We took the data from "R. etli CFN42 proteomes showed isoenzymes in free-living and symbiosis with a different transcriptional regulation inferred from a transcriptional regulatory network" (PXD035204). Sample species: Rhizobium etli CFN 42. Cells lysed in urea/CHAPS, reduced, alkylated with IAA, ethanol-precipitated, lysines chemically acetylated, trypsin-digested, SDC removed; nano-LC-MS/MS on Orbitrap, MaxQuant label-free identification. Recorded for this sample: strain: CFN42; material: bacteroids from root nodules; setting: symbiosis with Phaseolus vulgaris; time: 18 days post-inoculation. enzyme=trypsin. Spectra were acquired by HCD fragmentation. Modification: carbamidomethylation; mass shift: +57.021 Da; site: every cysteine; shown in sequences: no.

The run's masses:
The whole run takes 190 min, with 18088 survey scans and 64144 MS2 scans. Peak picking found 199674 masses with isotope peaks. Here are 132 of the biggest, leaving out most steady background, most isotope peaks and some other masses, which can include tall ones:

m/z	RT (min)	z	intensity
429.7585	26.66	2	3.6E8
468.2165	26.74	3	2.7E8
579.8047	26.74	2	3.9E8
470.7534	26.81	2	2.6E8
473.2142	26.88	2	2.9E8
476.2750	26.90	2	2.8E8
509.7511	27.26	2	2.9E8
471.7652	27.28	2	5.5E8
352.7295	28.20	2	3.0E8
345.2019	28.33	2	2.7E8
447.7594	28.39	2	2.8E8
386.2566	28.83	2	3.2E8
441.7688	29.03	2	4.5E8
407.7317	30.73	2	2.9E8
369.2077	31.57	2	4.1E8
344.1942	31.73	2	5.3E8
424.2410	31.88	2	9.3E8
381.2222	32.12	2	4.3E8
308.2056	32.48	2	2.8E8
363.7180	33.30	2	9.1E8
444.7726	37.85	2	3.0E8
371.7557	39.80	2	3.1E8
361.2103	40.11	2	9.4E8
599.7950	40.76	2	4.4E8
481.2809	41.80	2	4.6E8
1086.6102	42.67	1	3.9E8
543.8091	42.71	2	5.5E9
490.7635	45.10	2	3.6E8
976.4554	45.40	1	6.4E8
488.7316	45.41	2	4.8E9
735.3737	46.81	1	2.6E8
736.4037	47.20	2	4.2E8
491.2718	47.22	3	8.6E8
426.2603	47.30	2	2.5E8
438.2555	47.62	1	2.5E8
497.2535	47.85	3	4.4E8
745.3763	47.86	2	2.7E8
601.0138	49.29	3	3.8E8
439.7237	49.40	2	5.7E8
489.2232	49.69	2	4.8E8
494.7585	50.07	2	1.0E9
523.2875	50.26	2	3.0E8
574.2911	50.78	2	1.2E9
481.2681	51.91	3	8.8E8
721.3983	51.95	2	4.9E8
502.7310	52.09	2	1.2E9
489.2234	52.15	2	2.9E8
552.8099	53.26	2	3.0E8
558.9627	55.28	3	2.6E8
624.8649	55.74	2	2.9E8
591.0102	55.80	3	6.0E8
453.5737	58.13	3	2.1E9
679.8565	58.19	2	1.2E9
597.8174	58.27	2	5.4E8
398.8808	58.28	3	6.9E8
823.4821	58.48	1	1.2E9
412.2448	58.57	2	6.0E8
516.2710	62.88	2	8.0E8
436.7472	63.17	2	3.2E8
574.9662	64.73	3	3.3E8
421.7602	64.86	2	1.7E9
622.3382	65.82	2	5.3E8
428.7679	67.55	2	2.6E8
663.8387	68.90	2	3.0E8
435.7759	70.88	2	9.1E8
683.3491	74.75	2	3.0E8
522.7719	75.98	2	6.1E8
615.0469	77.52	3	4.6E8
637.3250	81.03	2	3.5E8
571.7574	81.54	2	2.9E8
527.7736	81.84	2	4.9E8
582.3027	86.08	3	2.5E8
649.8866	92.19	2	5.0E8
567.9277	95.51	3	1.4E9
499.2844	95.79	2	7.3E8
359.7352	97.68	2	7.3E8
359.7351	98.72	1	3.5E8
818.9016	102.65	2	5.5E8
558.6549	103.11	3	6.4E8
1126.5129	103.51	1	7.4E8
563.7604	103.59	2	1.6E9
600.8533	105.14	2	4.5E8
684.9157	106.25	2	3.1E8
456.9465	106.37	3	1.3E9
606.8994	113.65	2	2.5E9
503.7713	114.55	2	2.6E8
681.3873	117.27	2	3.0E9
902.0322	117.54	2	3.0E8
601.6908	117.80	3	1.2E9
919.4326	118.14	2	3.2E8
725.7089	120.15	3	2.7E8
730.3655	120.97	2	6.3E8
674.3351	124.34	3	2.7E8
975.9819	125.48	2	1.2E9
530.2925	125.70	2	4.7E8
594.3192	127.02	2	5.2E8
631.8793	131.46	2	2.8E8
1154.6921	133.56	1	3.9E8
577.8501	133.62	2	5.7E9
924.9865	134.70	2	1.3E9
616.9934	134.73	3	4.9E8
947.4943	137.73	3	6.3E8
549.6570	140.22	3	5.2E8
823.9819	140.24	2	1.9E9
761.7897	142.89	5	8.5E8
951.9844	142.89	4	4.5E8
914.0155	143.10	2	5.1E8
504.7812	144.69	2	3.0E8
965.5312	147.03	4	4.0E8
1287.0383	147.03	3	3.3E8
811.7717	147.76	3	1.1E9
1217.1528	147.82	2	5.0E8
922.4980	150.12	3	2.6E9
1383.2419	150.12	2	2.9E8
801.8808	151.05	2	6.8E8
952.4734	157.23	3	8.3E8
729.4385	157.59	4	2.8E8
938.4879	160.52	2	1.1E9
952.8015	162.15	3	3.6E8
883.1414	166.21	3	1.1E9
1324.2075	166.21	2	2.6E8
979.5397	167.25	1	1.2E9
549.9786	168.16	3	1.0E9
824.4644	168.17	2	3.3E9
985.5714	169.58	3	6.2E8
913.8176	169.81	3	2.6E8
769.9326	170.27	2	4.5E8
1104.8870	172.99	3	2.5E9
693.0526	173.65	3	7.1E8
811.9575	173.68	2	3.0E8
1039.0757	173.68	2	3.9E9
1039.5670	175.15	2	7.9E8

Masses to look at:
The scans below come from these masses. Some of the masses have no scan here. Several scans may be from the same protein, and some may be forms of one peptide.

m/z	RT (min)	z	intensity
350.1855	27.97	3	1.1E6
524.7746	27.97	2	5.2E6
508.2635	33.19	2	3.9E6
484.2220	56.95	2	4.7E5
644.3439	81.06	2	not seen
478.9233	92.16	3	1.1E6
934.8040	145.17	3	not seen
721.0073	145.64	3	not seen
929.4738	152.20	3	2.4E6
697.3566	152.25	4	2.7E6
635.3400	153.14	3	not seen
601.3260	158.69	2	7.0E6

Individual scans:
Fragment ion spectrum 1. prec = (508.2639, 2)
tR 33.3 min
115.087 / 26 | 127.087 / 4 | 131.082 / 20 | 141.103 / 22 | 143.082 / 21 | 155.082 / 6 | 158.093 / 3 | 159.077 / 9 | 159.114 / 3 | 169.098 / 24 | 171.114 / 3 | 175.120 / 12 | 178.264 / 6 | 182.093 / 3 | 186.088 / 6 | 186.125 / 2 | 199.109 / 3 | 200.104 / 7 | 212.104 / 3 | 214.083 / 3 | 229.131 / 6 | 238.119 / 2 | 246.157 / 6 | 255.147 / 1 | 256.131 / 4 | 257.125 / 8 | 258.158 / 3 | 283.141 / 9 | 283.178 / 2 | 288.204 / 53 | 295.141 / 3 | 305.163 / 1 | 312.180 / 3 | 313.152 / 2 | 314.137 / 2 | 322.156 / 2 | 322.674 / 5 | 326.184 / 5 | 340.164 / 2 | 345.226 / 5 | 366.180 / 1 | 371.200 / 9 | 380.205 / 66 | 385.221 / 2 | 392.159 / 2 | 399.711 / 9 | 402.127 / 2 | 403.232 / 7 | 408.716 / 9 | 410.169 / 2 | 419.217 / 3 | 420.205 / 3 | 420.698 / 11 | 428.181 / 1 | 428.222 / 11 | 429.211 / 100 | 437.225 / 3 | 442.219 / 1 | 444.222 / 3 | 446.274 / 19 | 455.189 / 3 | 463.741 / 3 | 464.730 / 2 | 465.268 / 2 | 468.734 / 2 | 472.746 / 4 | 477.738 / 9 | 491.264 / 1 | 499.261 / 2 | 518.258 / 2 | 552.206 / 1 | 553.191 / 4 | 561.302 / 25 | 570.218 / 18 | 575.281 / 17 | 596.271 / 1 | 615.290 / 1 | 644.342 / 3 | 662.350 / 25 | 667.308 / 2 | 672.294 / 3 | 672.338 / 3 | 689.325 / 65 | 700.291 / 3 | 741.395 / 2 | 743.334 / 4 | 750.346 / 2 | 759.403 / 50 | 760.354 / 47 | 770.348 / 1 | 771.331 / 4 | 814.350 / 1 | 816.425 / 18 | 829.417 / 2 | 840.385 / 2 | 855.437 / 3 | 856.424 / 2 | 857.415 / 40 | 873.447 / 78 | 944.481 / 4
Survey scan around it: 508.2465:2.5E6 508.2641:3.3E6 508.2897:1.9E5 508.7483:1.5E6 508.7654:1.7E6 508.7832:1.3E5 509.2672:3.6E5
Annotated peaks: 175.120: y(1) | 246.157: y(2) | 345.226: y(3) | 446.274: y(4) | 561.302: y(5) | 662.350: y(6) | 759.403: y(7) | 380.205: y(7)^2 | 816.425: y(8) | 408.716: y(8)^2 | 873.447: y(9) | 437.225: y(9)^2 | 944.481: y(10) | 472.746: y(10)^2 | 143.082: b(2) | 200.104: b(3) | 257.125: b(4) | 158.093: y(1)-NH3 | 229.131: y(2)-NH3 | 644.342: y(6)-H2O | 322.674: y(6)-H2O^2 | 741.395: y(7)-H2O | 371.200: y(7)-H2O^2 | 399.711: y(8)-H2O^2 | 855.437: y(9)-H2O | 856.424: y(9)-NH3 | 428.222: y(9)-H2O^2 | 463.741: y(10)-H2O^2 | 182.093: b(3)-H2O | 115.087: a(2) | 499.261: precursor-H2O^2 | 127.087: int. GP-CO | 155.082: int. GP | 171.114: int. VA | 186.088: int. AGG | 199.109: int. PT | 212.104: int. GGP | 238.119: int. GPT-H2O | 256.131: int. GPT | 283.141: int. AGGP | 313.152: int. GGPT | 314.137: int. PTD
Sequence: AAGGPTDTVAR (prob. 99%)

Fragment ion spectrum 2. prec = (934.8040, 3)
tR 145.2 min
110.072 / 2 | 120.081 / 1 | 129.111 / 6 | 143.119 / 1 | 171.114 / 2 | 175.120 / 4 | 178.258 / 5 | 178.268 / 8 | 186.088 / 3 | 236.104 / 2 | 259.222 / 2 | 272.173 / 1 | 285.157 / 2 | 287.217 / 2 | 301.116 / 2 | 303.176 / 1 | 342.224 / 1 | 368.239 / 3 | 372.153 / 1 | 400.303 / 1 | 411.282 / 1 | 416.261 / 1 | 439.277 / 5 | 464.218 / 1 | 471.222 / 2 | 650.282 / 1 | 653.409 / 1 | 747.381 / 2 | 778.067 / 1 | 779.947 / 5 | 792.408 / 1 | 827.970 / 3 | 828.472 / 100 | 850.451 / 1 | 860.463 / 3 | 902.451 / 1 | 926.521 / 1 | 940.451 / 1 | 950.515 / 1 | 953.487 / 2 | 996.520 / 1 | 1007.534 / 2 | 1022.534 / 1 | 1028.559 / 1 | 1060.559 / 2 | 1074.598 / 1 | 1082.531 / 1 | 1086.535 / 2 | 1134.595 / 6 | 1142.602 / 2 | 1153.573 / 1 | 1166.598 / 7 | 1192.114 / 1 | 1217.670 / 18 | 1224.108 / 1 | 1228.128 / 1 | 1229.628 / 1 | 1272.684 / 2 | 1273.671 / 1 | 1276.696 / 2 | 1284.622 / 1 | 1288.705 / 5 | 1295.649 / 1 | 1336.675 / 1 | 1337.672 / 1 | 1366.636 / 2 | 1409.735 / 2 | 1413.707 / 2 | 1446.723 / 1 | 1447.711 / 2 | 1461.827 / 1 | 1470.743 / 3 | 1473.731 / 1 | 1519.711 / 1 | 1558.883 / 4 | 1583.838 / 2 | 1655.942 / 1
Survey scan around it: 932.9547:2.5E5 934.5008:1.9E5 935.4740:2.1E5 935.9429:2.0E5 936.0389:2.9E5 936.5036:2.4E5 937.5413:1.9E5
Annotated peaks: 175.120: y(1) | 1086.535: y(10) | 1336.675: y(12) | 1473.731: y(13) | 850.451: y(15)^2 | 950.515: y(17)^2 | 1060.559: y(19)^2 | 1166.598: y(21)^2 | 1224.108: y(22)^2 | 171.114: b(2) | 285.157: b(3) | 471.222: b(5) | 303.176: y(5)-H2O^2 | 1022.534: y(10)-CH4SO | 1272.684: y(12)-CH4SO | 1409.735: y(13)-CH4SO | 1028.559: y(19)-CH4SO^2 | 1134.595: y(21)-CH4SO^2 | 1192.114: y(22)-CH4SO^2 | 143.119: a(2) | 110.072: imm. H | 1337.672: y(12) isotope
Sequence: VANADPDGYTVLLHHIGM(ox)ATSATLYR (prob. 90%)

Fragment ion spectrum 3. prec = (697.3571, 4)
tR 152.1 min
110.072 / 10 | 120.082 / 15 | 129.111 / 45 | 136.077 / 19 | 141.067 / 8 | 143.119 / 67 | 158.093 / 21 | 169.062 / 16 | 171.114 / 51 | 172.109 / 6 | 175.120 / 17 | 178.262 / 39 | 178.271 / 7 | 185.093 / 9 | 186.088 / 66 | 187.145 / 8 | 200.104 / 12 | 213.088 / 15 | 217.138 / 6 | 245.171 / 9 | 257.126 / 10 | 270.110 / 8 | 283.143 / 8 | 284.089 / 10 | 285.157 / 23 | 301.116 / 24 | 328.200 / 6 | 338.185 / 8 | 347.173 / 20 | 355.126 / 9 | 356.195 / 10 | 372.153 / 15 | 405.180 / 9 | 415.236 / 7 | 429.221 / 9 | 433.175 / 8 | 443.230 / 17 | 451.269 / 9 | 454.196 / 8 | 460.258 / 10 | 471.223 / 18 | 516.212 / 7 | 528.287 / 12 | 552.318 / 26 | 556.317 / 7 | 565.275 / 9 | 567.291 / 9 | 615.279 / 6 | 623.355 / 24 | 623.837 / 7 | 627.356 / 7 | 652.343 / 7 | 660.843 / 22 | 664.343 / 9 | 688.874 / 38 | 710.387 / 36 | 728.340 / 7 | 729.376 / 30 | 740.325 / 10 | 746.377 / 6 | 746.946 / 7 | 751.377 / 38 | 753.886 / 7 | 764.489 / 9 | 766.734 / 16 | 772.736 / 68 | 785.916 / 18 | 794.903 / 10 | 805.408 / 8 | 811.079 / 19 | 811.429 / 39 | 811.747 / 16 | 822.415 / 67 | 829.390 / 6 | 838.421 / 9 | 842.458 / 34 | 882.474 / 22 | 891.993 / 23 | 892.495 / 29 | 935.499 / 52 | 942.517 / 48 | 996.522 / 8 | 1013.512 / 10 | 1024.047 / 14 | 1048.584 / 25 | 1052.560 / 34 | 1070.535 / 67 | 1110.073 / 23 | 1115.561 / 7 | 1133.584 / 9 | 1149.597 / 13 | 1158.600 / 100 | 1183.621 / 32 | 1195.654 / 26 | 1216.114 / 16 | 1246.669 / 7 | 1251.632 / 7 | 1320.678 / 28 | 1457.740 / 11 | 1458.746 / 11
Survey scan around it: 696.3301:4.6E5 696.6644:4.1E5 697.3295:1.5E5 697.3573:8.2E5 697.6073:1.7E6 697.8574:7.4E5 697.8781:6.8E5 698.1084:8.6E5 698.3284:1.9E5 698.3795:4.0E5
Compared with scan 2, the neutral mass is about 15.99 Da lighter. The peaks in common include that scan's b(2), b(3), b(5) and y(1). Shifted by that mass, divided by the ion's charge: scan 2's y(10) to 1070.535, y(12) to 1320.678, y(13) to 1457.740, y(15)^2 to 842.458, y(17)^2 to 942.517.
Annotated peaks: 175.120: y(1) | 338.185: y(2) | 451.269: y(3) | 552.318: y(4) | 623.355: y(5) | 710.387: y(6) | 811.429: y(7) | 882.474: y(8) | 1013.512: y(9) | 1070.535: y(10) | 1183.621: y(11) | 1320.678: y(12) | 660.843: y(12)^2 | 1457.740: y(13) | 729.376: y(13)^2 | 785.916: y(14)^2 | 842.458: y(15)^2 | 891.993: y(16)^2 | 942.517: y(17)^2 | 1024.047: y(18)^2 | 1052.560: y(19)^2 | 1110.073: y(20)^2 | 1158.600: y(21)^2 | 772.736: y(21)^3 | 1216.114: y(22)^2 | 811.079: y(22)^3 | 1251.632: y(23)^2 | 171.114: b(2) | 285.157: b(3) | 356.195: b(4) | 471.223: b(5) | 740.325: b(8) | 158.093: y(1)-NH3 | 1149.597: y(21)-H2O^2 | 454.196: b(5)-NH3 | 143.119: a(2) | 328.200: a(4) | 443.230: a(5) | 185.093: int. DP-CO | 186.088: int. AN | 213.088: int. DP | 257.126: int. ANA | 270.110: int. PDG | 301.116: int. NAD | 372.153: int. ANAD | 433.175: int. PDGY | 110.072: imm. H | 136.077: imm. Y | 892.495: y(16)^2 isotope | 1458.746: y(13) isotope
Sequence: VANADPDGYTVLLHHIGMATSATLYR (prob. 99%)

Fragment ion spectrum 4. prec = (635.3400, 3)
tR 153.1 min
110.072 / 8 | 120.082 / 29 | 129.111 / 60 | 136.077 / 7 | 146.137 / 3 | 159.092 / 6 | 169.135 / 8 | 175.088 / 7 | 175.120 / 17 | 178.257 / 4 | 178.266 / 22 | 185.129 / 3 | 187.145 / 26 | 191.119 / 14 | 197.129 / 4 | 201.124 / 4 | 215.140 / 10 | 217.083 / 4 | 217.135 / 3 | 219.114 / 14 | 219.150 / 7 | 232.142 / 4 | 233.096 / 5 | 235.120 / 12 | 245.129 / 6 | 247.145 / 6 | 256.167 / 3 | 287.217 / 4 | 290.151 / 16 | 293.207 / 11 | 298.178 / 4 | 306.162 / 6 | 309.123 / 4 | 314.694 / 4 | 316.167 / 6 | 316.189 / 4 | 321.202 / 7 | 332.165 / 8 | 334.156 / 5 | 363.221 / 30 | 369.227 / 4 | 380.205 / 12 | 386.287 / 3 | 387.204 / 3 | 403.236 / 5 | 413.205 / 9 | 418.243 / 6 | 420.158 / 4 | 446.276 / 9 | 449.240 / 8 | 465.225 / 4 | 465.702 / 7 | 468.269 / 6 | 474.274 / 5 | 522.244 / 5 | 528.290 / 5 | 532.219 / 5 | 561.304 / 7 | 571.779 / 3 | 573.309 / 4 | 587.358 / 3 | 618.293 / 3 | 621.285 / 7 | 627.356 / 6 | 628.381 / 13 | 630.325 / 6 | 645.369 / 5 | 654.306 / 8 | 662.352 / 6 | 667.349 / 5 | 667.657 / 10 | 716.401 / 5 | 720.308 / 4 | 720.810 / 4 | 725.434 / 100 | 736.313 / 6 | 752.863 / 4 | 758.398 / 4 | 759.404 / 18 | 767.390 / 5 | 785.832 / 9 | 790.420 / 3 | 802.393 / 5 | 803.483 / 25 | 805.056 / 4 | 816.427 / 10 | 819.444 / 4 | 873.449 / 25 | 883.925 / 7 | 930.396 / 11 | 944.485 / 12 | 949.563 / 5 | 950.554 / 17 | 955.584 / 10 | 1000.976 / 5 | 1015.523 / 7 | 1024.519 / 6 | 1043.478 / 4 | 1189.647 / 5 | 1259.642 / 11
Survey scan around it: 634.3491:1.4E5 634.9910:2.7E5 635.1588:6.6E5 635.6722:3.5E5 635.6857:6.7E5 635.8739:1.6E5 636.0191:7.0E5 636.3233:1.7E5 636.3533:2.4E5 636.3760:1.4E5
Compared with scan 1, the neutral mass is about 888.48 Da heavier. Shared peaks include that scan's y(4), y(5), y(6), y(7), y(7)^2, y(8), y(9) and y(10).
Annotated peaks: 175.120: y(1) | 446.276: y(4) | 561.304: y(5) | 662.352: y(6) | 759.404: y(7) | 380.205: y(7)^2 | 816.427: y(8) | 873.449: y(9) | 944.485: y(10) | 1015.523: y(11) | 1259.642: y(13) | 630.325: y(13)^2 | 215.140: b(2) | 316.189: b(3) | 645.369: b(6) | 197.129: b(2)-H2O | 298.178: b(3)-H2O | 528.290: b(5)-H2O | 627.356: b(6)-H2O | 187.145: a(2) | 290.151: int. FAA | 316.167: int. PFA | 332.165: int. TMV | 387.204: int. PFAA | 120.082: imm. F
Sequence: TITMVVPFAAGGPTDTVAR (prob. 99%)

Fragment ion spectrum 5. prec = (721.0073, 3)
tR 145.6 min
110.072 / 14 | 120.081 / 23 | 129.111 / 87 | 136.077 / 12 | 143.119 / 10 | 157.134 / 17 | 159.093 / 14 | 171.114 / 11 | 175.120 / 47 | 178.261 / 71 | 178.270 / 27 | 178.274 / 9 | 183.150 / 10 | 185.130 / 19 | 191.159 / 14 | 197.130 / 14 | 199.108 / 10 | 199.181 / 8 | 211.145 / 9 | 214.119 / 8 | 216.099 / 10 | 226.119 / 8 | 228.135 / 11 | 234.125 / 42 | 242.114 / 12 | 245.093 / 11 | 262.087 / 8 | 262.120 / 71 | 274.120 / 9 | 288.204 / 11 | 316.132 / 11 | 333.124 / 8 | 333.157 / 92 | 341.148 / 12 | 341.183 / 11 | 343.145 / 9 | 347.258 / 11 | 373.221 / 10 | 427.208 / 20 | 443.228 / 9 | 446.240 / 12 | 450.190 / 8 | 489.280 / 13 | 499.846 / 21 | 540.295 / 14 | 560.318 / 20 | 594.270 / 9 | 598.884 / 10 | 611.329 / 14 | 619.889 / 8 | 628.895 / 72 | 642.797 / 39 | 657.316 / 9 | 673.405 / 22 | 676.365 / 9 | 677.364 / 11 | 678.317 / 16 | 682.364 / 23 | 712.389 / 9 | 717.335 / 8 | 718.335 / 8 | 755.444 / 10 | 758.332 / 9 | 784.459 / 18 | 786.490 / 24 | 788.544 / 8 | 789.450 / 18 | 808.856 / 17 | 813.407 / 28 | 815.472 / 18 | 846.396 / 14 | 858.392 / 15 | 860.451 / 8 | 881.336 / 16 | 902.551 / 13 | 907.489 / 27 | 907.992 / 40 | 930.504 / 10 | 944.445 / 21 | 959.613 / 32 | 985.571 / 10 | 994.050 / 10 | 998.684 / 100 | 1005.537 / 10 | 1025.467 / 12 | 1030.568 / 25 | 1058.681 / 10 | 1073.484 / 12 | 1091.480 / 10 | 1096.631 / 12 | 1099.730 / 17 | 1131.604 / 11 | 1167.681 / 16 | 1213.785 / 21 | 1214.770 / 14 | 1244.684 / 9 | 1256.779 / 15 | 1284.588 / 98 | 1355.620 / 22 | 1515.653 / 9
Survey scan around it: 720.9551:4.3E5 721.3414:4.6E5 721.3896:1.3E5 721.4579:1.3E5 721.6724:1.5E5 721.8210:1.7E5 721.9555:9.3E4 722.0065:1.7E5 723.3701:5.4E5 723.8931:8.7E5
Annotated peaks: 175.120: y(1) | 427.208: y(3) | 540.295: y(4) | 611.329: y(5) | 682.364: y(6) | 813.407: y(7) | 944.445: y(8) | 1073.484: y(9) | 594.270: y(10)^2 | 1284.588: y(11) | 642.797: y(11)^2 | 1355.620: y(12) | 678.317: y(12)^2 | 1515.653: y(13) | 758.332: y(13)^2 | 808.856: y(14)^2 | 858.392: y(15)^2 | 262.120: b(2) | 333.157: b(3) | 446.240: b(4) | 245.093: b(2)-NH3 | 316.132: b(3)-NH3 | 234.125: a(2) | 333.124: int. TCA | 341.148: int. PNE | 110.072: imm. H | 120.081: imm. F
Sequence: NFAIVTCAPNEMMAAIHDR (prob. 99%)

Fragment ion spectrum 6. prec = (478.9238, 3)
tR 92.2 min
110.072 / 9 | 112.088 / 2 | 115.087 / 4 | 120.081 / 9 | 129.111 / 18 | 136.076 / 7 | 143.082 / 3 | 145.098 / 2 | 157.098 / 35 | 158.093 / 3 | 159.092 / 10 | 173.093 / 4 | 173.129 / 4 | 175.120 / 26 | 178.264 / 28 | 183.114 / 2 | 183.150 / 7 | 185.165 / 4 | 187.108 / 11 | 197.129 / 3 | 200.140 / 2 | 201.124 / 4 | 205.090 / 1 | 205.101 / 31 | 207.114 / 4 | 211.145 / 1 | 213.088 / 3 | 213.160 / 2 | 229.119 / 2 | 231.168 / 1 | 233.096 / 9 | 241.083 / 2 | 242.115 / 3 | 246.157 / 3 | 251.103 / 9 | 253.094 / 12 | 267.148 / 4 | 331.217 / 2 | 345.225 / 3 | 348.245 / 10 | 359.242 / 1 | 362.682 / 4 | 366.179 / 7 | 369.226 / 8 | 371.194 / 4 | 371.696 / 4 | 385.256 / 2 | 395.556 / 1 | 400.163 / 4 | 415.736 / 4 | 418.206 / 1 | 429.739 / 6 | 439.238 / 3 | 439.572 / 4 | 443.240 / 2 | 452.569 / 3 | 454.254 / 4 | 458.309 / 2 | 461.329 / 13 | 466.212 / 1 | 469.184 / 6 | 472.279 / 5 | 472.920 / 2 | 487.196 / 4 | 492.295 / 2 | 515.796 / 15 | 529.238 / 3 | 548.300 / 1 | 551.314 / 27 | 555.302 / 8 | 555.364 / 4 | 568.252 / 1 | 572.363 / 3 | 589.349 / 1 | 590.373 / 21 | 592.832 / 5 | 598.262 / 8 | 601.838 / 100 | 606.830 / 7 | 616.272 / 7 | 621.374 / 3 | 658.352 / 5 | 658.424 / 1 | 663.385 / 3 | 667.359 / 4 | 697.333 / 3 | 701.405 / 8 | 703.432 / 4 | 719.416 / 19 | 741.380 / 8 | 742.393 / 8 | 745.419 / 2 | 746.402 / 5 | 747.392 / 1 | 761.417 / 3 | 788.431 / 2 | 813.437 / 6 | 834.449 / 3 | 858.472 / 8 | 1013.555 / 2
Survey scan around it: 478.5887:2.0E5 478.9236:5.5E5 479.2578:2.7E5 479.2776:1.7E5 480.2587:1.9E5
Annotated peaks: 175.120: y(1) | 369.226: y(3) | 415.736: y(7)^2 | 472.279: y(8)^2 | 515.796: y(9)^2 | 551.314: y(10)^2 | 601.838: y(11)^2 | 667.359: y(12)^2 | 233.096: b(2) | 158.093: y(1)-NH3 | 813.437: y(7)-NH3 | 1013.555: y(9)-NH3 | 592.832: y(11)-H2O^2 | 658.352: y(12)-H2O^2 | 205.101: a(2) | 472.920: precursor-H2O^3 | 112.088: imm. R-NH3 | 120.081: imm. F
Sequence: TMTASLASFRPPR (prob. 99%)

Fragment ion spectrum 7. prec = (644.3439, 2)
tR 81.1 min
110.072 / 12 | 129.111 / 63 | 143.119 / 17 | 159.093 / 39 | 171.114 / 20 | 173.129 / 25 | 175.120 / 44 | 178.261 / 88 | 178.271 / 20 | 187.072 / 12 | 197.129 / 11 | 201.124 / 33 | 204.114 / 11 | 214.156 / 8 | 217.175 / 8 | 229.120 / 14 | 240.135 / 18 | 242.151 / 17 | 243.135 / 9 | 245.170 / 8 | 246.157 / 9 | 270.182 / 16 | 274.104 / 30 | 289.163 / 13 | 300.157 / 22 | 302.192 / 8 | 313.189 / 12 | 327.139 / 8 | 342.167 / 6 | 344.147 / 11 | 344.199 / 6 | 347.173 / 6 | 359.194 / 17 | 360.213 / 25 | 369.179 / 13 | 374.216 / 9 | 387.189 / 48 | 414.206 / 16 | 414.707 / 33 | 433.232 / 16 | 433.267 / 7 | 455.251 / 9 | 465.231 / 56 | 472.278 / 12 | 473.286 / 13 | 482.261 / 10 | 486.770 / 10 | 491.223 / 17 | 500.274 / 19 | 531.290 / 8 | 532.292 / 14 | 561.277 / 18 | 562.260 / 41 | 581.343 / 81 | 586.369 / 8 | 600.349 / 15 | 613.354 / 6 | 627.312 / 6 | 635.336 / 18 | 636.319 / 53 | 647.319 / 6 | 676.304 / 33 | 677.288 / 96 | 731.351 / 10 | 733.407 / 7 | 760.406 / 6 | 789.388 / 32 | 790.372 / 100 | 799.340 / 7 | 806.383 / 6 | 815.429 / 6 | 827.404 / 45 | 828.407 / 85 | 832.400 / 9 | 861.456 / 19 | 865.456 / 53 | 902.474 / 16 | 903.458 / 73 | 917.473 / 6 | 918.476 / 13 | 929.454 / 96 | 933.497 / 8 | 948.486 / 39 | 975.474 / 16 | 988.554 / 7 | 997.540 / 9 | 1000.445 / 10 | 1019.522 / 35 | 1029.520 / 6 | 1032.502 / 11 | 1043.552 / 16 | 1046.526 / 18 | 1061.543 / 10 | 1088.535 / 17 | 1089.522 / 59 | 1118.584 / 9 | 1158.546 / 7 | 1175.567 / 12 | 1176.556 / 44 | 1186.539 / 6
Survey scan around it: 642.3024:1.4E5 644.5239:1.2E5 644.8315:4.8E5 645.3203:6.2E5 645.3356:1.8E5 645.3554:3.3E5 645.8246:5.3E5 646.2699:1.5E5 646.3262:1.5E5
Annotated peaks: no ion series assigned
Sequence: unknown

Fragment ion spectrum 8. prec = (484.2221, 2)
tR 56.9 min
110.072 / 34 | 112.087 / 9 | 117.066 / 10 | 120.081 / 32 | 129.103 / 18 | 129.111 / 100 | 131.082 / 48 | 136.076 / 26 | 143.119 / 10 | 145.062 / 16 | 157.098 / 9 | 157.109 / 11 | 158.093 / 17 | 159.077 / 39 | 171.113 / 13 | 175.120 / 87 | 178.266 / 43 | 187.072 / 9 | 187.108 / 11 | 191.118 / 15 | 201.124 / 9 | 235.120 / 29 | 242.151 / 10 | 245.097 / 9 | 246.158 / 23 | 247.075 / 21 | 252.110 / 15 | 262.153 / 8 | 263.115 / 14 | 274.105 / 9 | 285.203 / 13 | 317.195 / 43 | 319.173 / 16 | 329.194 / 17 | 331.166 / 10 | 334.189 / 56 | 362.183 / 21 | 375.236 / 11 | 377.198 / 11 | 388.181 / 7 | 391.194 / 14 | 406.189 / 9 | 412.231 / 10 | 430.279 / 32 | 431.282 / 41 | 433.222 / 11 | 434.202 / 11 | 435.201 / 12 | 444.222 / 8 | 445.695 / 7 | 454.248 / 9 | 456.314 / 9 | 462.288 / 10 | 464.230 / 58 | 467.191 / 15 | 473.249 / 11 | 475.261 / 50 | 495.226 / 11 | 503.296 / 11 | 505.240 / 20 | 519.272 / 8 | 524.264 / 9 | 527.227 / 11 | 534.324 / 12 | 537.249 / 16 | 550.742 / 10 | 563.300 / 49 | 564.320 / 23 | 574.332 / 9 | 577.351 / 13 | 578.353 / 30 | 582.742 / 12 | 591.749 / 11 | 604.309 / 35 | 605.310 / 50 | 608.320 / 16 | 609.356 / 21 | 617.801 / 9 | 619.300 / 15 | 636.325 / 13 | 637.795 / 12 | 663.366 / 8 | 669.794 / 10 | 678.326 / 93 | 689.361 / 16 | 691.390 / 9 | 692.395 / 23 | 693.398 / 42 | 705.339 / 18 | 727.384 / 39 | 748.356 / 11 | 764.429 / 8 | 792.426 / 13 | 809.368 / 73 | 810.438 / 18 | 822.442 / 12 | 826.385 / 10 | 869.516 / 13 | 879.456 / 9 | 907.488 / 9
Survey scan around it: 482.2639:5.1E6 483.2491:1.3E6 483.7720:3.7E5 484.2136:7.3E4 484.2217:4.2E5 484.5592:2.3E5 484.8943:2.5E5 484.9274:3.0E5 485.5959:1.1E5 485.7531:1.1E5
Annotated peaks: 175.120: y(1) | 246.158: y(2) | 377.198: y(3) | 464.230: y(4) | 563.300: y(5) | 678.326: y(6) | 809.368: y(7) | 159.077: b(2) | 157.109: y(1)-H2O | 158.093: y(1)-NH3 | 131.082: a(2) | 112.087: imm. R-NH3
Sequence: SAMDVSMAR (prob. 99%)
Probably co-isolated: SGENFIAAR, 2+, precursor 482.75. Ions: 145.062: b(2) | 274.105: b(3) | 317.195: y(3) | 430.279: y(4) | 577.351: y(5) | 691.390: y(6)

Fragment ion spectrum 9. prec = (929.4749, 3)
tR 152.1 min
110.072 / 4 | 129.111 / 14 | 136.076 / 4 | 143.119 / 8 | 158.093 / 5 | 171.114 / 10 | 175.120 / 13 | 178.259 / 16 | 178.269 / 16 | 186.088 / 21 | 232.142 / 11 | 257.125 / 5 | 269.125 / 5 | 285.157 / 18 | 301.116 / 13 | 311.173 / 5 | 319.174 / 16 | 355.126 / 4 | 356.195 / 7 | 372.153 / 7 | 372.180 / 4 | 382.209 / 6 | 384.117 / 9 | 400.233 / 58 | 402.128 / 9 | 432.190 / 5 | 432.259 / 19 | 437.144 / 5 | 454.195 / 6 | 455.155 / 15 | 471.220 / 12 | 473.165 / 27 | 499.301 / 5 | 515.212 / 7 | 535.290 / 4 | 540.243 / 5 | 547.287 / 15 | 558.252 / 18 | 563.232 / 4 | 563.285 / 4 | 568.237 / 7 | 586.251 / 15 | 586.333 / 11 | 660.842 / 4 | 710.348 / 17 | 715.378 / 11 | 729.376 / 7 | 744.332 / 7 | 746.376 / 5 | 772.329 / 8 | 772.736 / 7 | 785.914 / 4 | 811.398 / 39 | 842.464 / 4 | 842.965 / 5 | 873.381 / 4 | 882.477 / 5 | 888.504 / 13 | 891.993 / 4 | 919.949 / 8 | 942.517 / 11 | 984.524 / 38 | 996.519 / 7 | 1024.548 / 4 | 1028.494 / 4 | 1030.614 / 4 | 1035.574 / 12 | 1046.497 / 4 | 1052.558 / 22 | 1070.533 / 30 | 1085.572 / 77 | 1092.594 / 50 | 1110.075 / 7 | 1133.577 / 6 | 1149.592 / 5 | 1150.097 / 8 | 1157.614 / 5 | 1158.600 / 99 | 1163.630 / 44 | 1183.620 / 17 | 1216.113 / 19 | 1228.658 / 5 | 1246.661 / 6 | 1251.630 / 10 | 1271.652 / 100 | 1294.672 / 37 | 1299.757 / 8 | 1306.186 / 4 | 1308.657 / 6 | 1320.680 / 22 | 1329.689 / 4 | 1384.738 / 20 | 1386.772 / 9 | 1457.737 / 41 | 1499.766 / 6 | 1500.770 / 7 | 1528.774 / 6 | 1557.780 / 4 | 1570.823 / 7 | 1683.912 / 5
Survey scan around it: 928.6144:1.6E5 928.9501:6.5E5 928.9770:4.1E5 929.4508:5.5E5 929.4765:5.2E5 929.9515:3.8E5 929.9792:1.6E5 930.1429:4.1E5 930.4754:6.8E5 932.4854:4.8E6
The same neutral mass as scan 3, at another charge and at about the same time. Recurring here: that scan's y(15)^2, y(16)^2, y(17)^2, y(19)^2, y(20)^2, y(21)^2, y(22)^2 and y(23)^2.
Annotated peaks: 175.120: y(1) | 882.477: y(8) | 1070.533: y(10) | 1183.620: y(11) | 1320.680: y(12) | 660.842: y(12)^2 | 1457.737: y(13) | 729.376: y(13)^2 | 1570.823: y(14) | 785.914: y(14)^2 | 1683.912: y(15) | 842.464: y(15)^2 | 891.993: y(16)^2 | 942.517: y(17)^2 | 1052.558: y(19)^2 | 1110.075: y(20)^2 | 1158.600: y(21)^2 | 1216.113: y(22)^2 | 1251.630: y(23)^2 | 1308.657: y(24)^2 | 171.114: b(2) | 285.157: b(3) | 356.195: b(4) | 471.220: b(5) | 1329.689: b(13) | 158.093: y(1)-NH3 | 535.290: y(4)-NH3 | 1149.592: y(21)-H2O^2 | 1150.097: y(21)-NH3^2 | 454.195: b(5)-NH3 | 143.119: a(2) | 257.125: int. ANA | 301.116: int. NAD | 372.153: int. ANAD | 110.072: imm. H | 136.076: imm. Y | 842.965: y(15)^2 isotope
Sequence: VANADPDGYTVLLHHIGMATSATLYR (prob. 99%)

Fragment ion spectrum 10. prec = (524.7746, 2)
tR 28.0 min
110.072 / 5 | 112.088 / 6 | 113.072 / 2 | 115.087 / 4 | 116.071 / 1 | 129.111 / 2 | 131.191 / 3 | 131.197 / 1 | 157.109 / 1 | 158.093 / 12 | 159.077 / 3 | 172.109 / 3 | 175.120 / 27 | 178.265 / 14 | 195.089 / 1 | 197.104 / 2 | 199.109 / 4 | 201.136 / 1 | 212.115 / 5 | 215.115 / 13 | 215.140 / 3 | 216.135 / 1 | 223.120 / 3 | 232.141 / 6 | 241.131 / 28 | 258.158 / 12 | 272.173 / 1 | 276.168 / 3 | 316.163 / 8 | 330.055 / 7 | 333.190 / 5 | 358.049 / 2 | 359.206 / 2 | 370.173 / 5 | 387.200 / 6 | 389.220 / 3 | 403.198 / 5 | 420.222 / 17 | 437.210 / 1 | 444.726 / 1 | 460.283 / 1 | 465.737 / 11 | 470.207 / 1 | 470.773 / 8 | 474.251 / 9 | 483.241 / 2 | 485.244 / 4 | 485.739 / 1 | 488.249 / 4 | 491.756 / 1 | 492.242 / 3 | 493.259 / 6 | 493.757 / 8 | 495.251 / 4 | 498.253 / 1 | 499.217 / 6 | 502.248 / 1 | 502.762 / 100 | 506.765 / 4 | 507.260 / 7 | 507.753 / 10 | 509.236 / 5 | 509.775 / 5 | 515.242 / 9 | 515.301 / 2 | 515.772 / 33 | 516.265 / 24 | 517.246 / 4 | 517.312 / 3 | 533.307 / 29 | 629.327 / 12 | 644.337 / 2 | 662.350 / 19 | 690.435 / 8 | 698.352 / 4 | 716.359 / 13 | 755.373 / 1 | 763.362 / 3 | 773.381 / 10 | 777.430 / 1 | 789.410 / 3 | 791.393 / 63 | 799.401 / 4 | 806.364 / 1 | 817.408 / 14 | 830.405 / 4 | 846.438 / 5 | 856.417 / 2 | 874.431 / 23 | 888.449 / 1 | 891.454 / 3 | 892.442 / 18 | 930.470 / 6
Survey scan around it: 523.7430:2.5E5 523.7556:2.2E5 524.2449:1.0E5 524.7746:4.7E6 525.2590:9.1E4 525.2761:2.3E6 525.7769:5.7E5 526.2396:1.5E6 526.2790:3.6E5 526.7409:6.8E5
Annotated peaks: 175.120: y(1) | 232.141: y(2) | 333.190: y(3) | 420.222: y(4) | 533.307: y(5) | 662.350: y(6) | 791.393: y(7) | 474.251: y(8)^2 | 258.158: b(2) | 387.200: b(3) | 629.327: b(5) | 716.359: b(6) | 817.408: b(7) | 874.431: b(8) | 157.109: y(1)-H2O | 158.093: y(1)-NH3 | 215.115: y(2)-NH3 | 316.163: y(3)-NH3 | 403.198: y(4)-NH3 | 515.301: y(5)-H2O | 644.337: y(6)-H2O | 773.381: y(7)-H2O | 930.470: y(8)-NH3 | 465.737: y(8)-NH3^2 | 241.131: b(2)-NH3 | 370.173: b(3)-NH3 | 499.217: b(4)-NH3 | 698.352: b(6)-H2O | 799.401: b(7)-H2O | 856.417: b(8)-H2O | 359.206: a(3) | 789.410: a(7) | 846.438: a(8) | 515.772: precursor-H2O^2 | 516.265: precursor-NH3^2 | 159.077: int. TG | 112.088: imm. R-NH3
Sequence: TREELSTGR (prob. 99%)

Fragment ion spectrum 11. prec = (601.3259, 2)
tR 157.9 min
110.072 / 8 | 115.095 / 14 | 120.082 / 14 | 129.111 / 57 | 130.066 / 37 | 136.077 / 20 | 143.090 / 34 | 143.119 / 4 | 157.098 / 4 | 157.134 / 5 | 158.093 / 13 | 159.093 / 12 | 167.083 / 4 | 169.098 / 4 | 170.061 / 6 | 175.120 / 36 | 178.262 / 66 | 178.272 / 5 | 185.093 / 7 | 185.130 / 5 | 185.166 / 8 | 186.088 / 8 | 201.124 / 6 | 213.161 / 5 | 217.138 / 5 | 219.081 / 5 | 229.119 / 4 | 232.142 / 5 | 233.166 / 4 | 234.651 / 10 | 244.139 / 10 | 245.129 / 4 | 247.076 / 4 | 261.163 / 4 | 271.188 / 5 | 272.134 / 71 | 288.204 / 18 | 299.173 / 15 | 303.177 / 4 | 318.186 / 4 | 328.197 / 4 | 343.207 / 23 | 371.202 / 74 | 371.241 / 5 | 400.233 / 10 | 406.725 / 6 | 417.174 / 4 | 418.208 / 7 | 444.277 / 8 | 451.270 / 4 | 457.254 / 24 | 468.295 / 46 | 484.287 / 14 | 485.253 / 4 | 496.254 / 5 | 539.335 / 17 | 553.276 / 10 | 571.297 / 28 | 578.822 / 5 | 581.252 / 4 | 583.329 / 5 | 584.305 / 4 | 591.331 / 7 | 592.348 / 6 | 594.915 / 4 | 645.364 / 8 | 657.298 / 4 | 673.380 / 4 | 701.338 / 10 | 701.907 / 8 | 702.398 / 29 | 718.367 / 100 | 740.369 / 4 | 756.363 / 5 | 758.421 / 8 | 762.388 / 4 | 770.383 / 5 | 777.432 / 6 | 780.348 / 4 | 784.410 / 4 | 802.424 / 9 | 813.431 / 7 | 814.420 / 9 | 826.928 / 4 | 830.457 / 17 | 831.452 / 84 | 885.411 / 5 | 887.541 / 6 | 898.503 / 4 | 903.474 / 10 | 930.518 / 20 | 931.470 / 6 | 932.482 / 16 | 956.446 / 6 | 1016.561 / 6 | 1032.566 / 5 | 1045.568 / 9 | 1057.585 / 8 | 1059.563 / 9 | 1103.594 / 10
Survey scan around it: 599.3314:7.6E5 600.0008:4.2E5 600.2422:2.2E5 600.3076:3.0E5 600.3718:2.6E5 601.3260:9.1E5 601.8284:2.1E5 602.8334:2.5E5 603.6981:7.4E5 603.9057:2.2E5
Annotated peaks: no ion series assigned
Sequence: no confident match

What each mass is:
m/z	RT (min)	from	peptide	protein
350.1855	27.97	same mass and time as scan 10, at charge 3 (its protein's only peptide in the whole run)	TREELSTGR	plsC (rests on one peptide)
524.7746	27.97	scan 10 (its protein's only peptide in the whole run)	TREELSTGR	plsC (rests on one peptide)
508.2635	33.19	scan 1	AAGGPTDTVAR	Hypothetical conserved protein (Q2K4P7)
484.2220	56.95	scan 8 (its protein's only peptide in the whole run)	SAMDVSMAR	bkDa2 (rests on one peptide)
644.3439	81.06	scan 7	unlabelled	-
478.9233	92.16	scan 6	TMTASLASFRPPR	Probable transcriptional regulator protein, LacI family (Q2K413)
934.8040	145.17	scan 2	VANADPDGYTVLLHHIGM(ox)ATSATLYR	Hypothetical conserved protein (Q2K4P7)
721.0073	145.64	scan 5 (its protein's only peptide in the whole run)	NFAIVTCAPNEMMAAIHDR	Abasic site processing protein (Q2K746) (rests on one peptide)
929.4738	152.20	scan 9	VANADPDGYTVLLHHIGMATSATLYR	Hypothetical conserved protein (Q2K4P7)
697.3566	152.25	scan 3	VANADPDGYTVLLHHIGMATSATLYR	Hypothetical conserved protein (Q2K4P7)
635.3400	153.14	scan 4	TITMVVPFAAGGPTDTVAR	Hypothetical conserved protein (Q2K4P7)
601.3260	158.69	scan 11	unlabelled	-

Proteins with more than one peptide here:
- Scans 1, 2, 3, 4 and 9: 3 peptides of Hypothetical conserved protein (RHE_CH03432, Q2K4P7). These scans cover residues 32-50 and 81-106 of its 327 residues.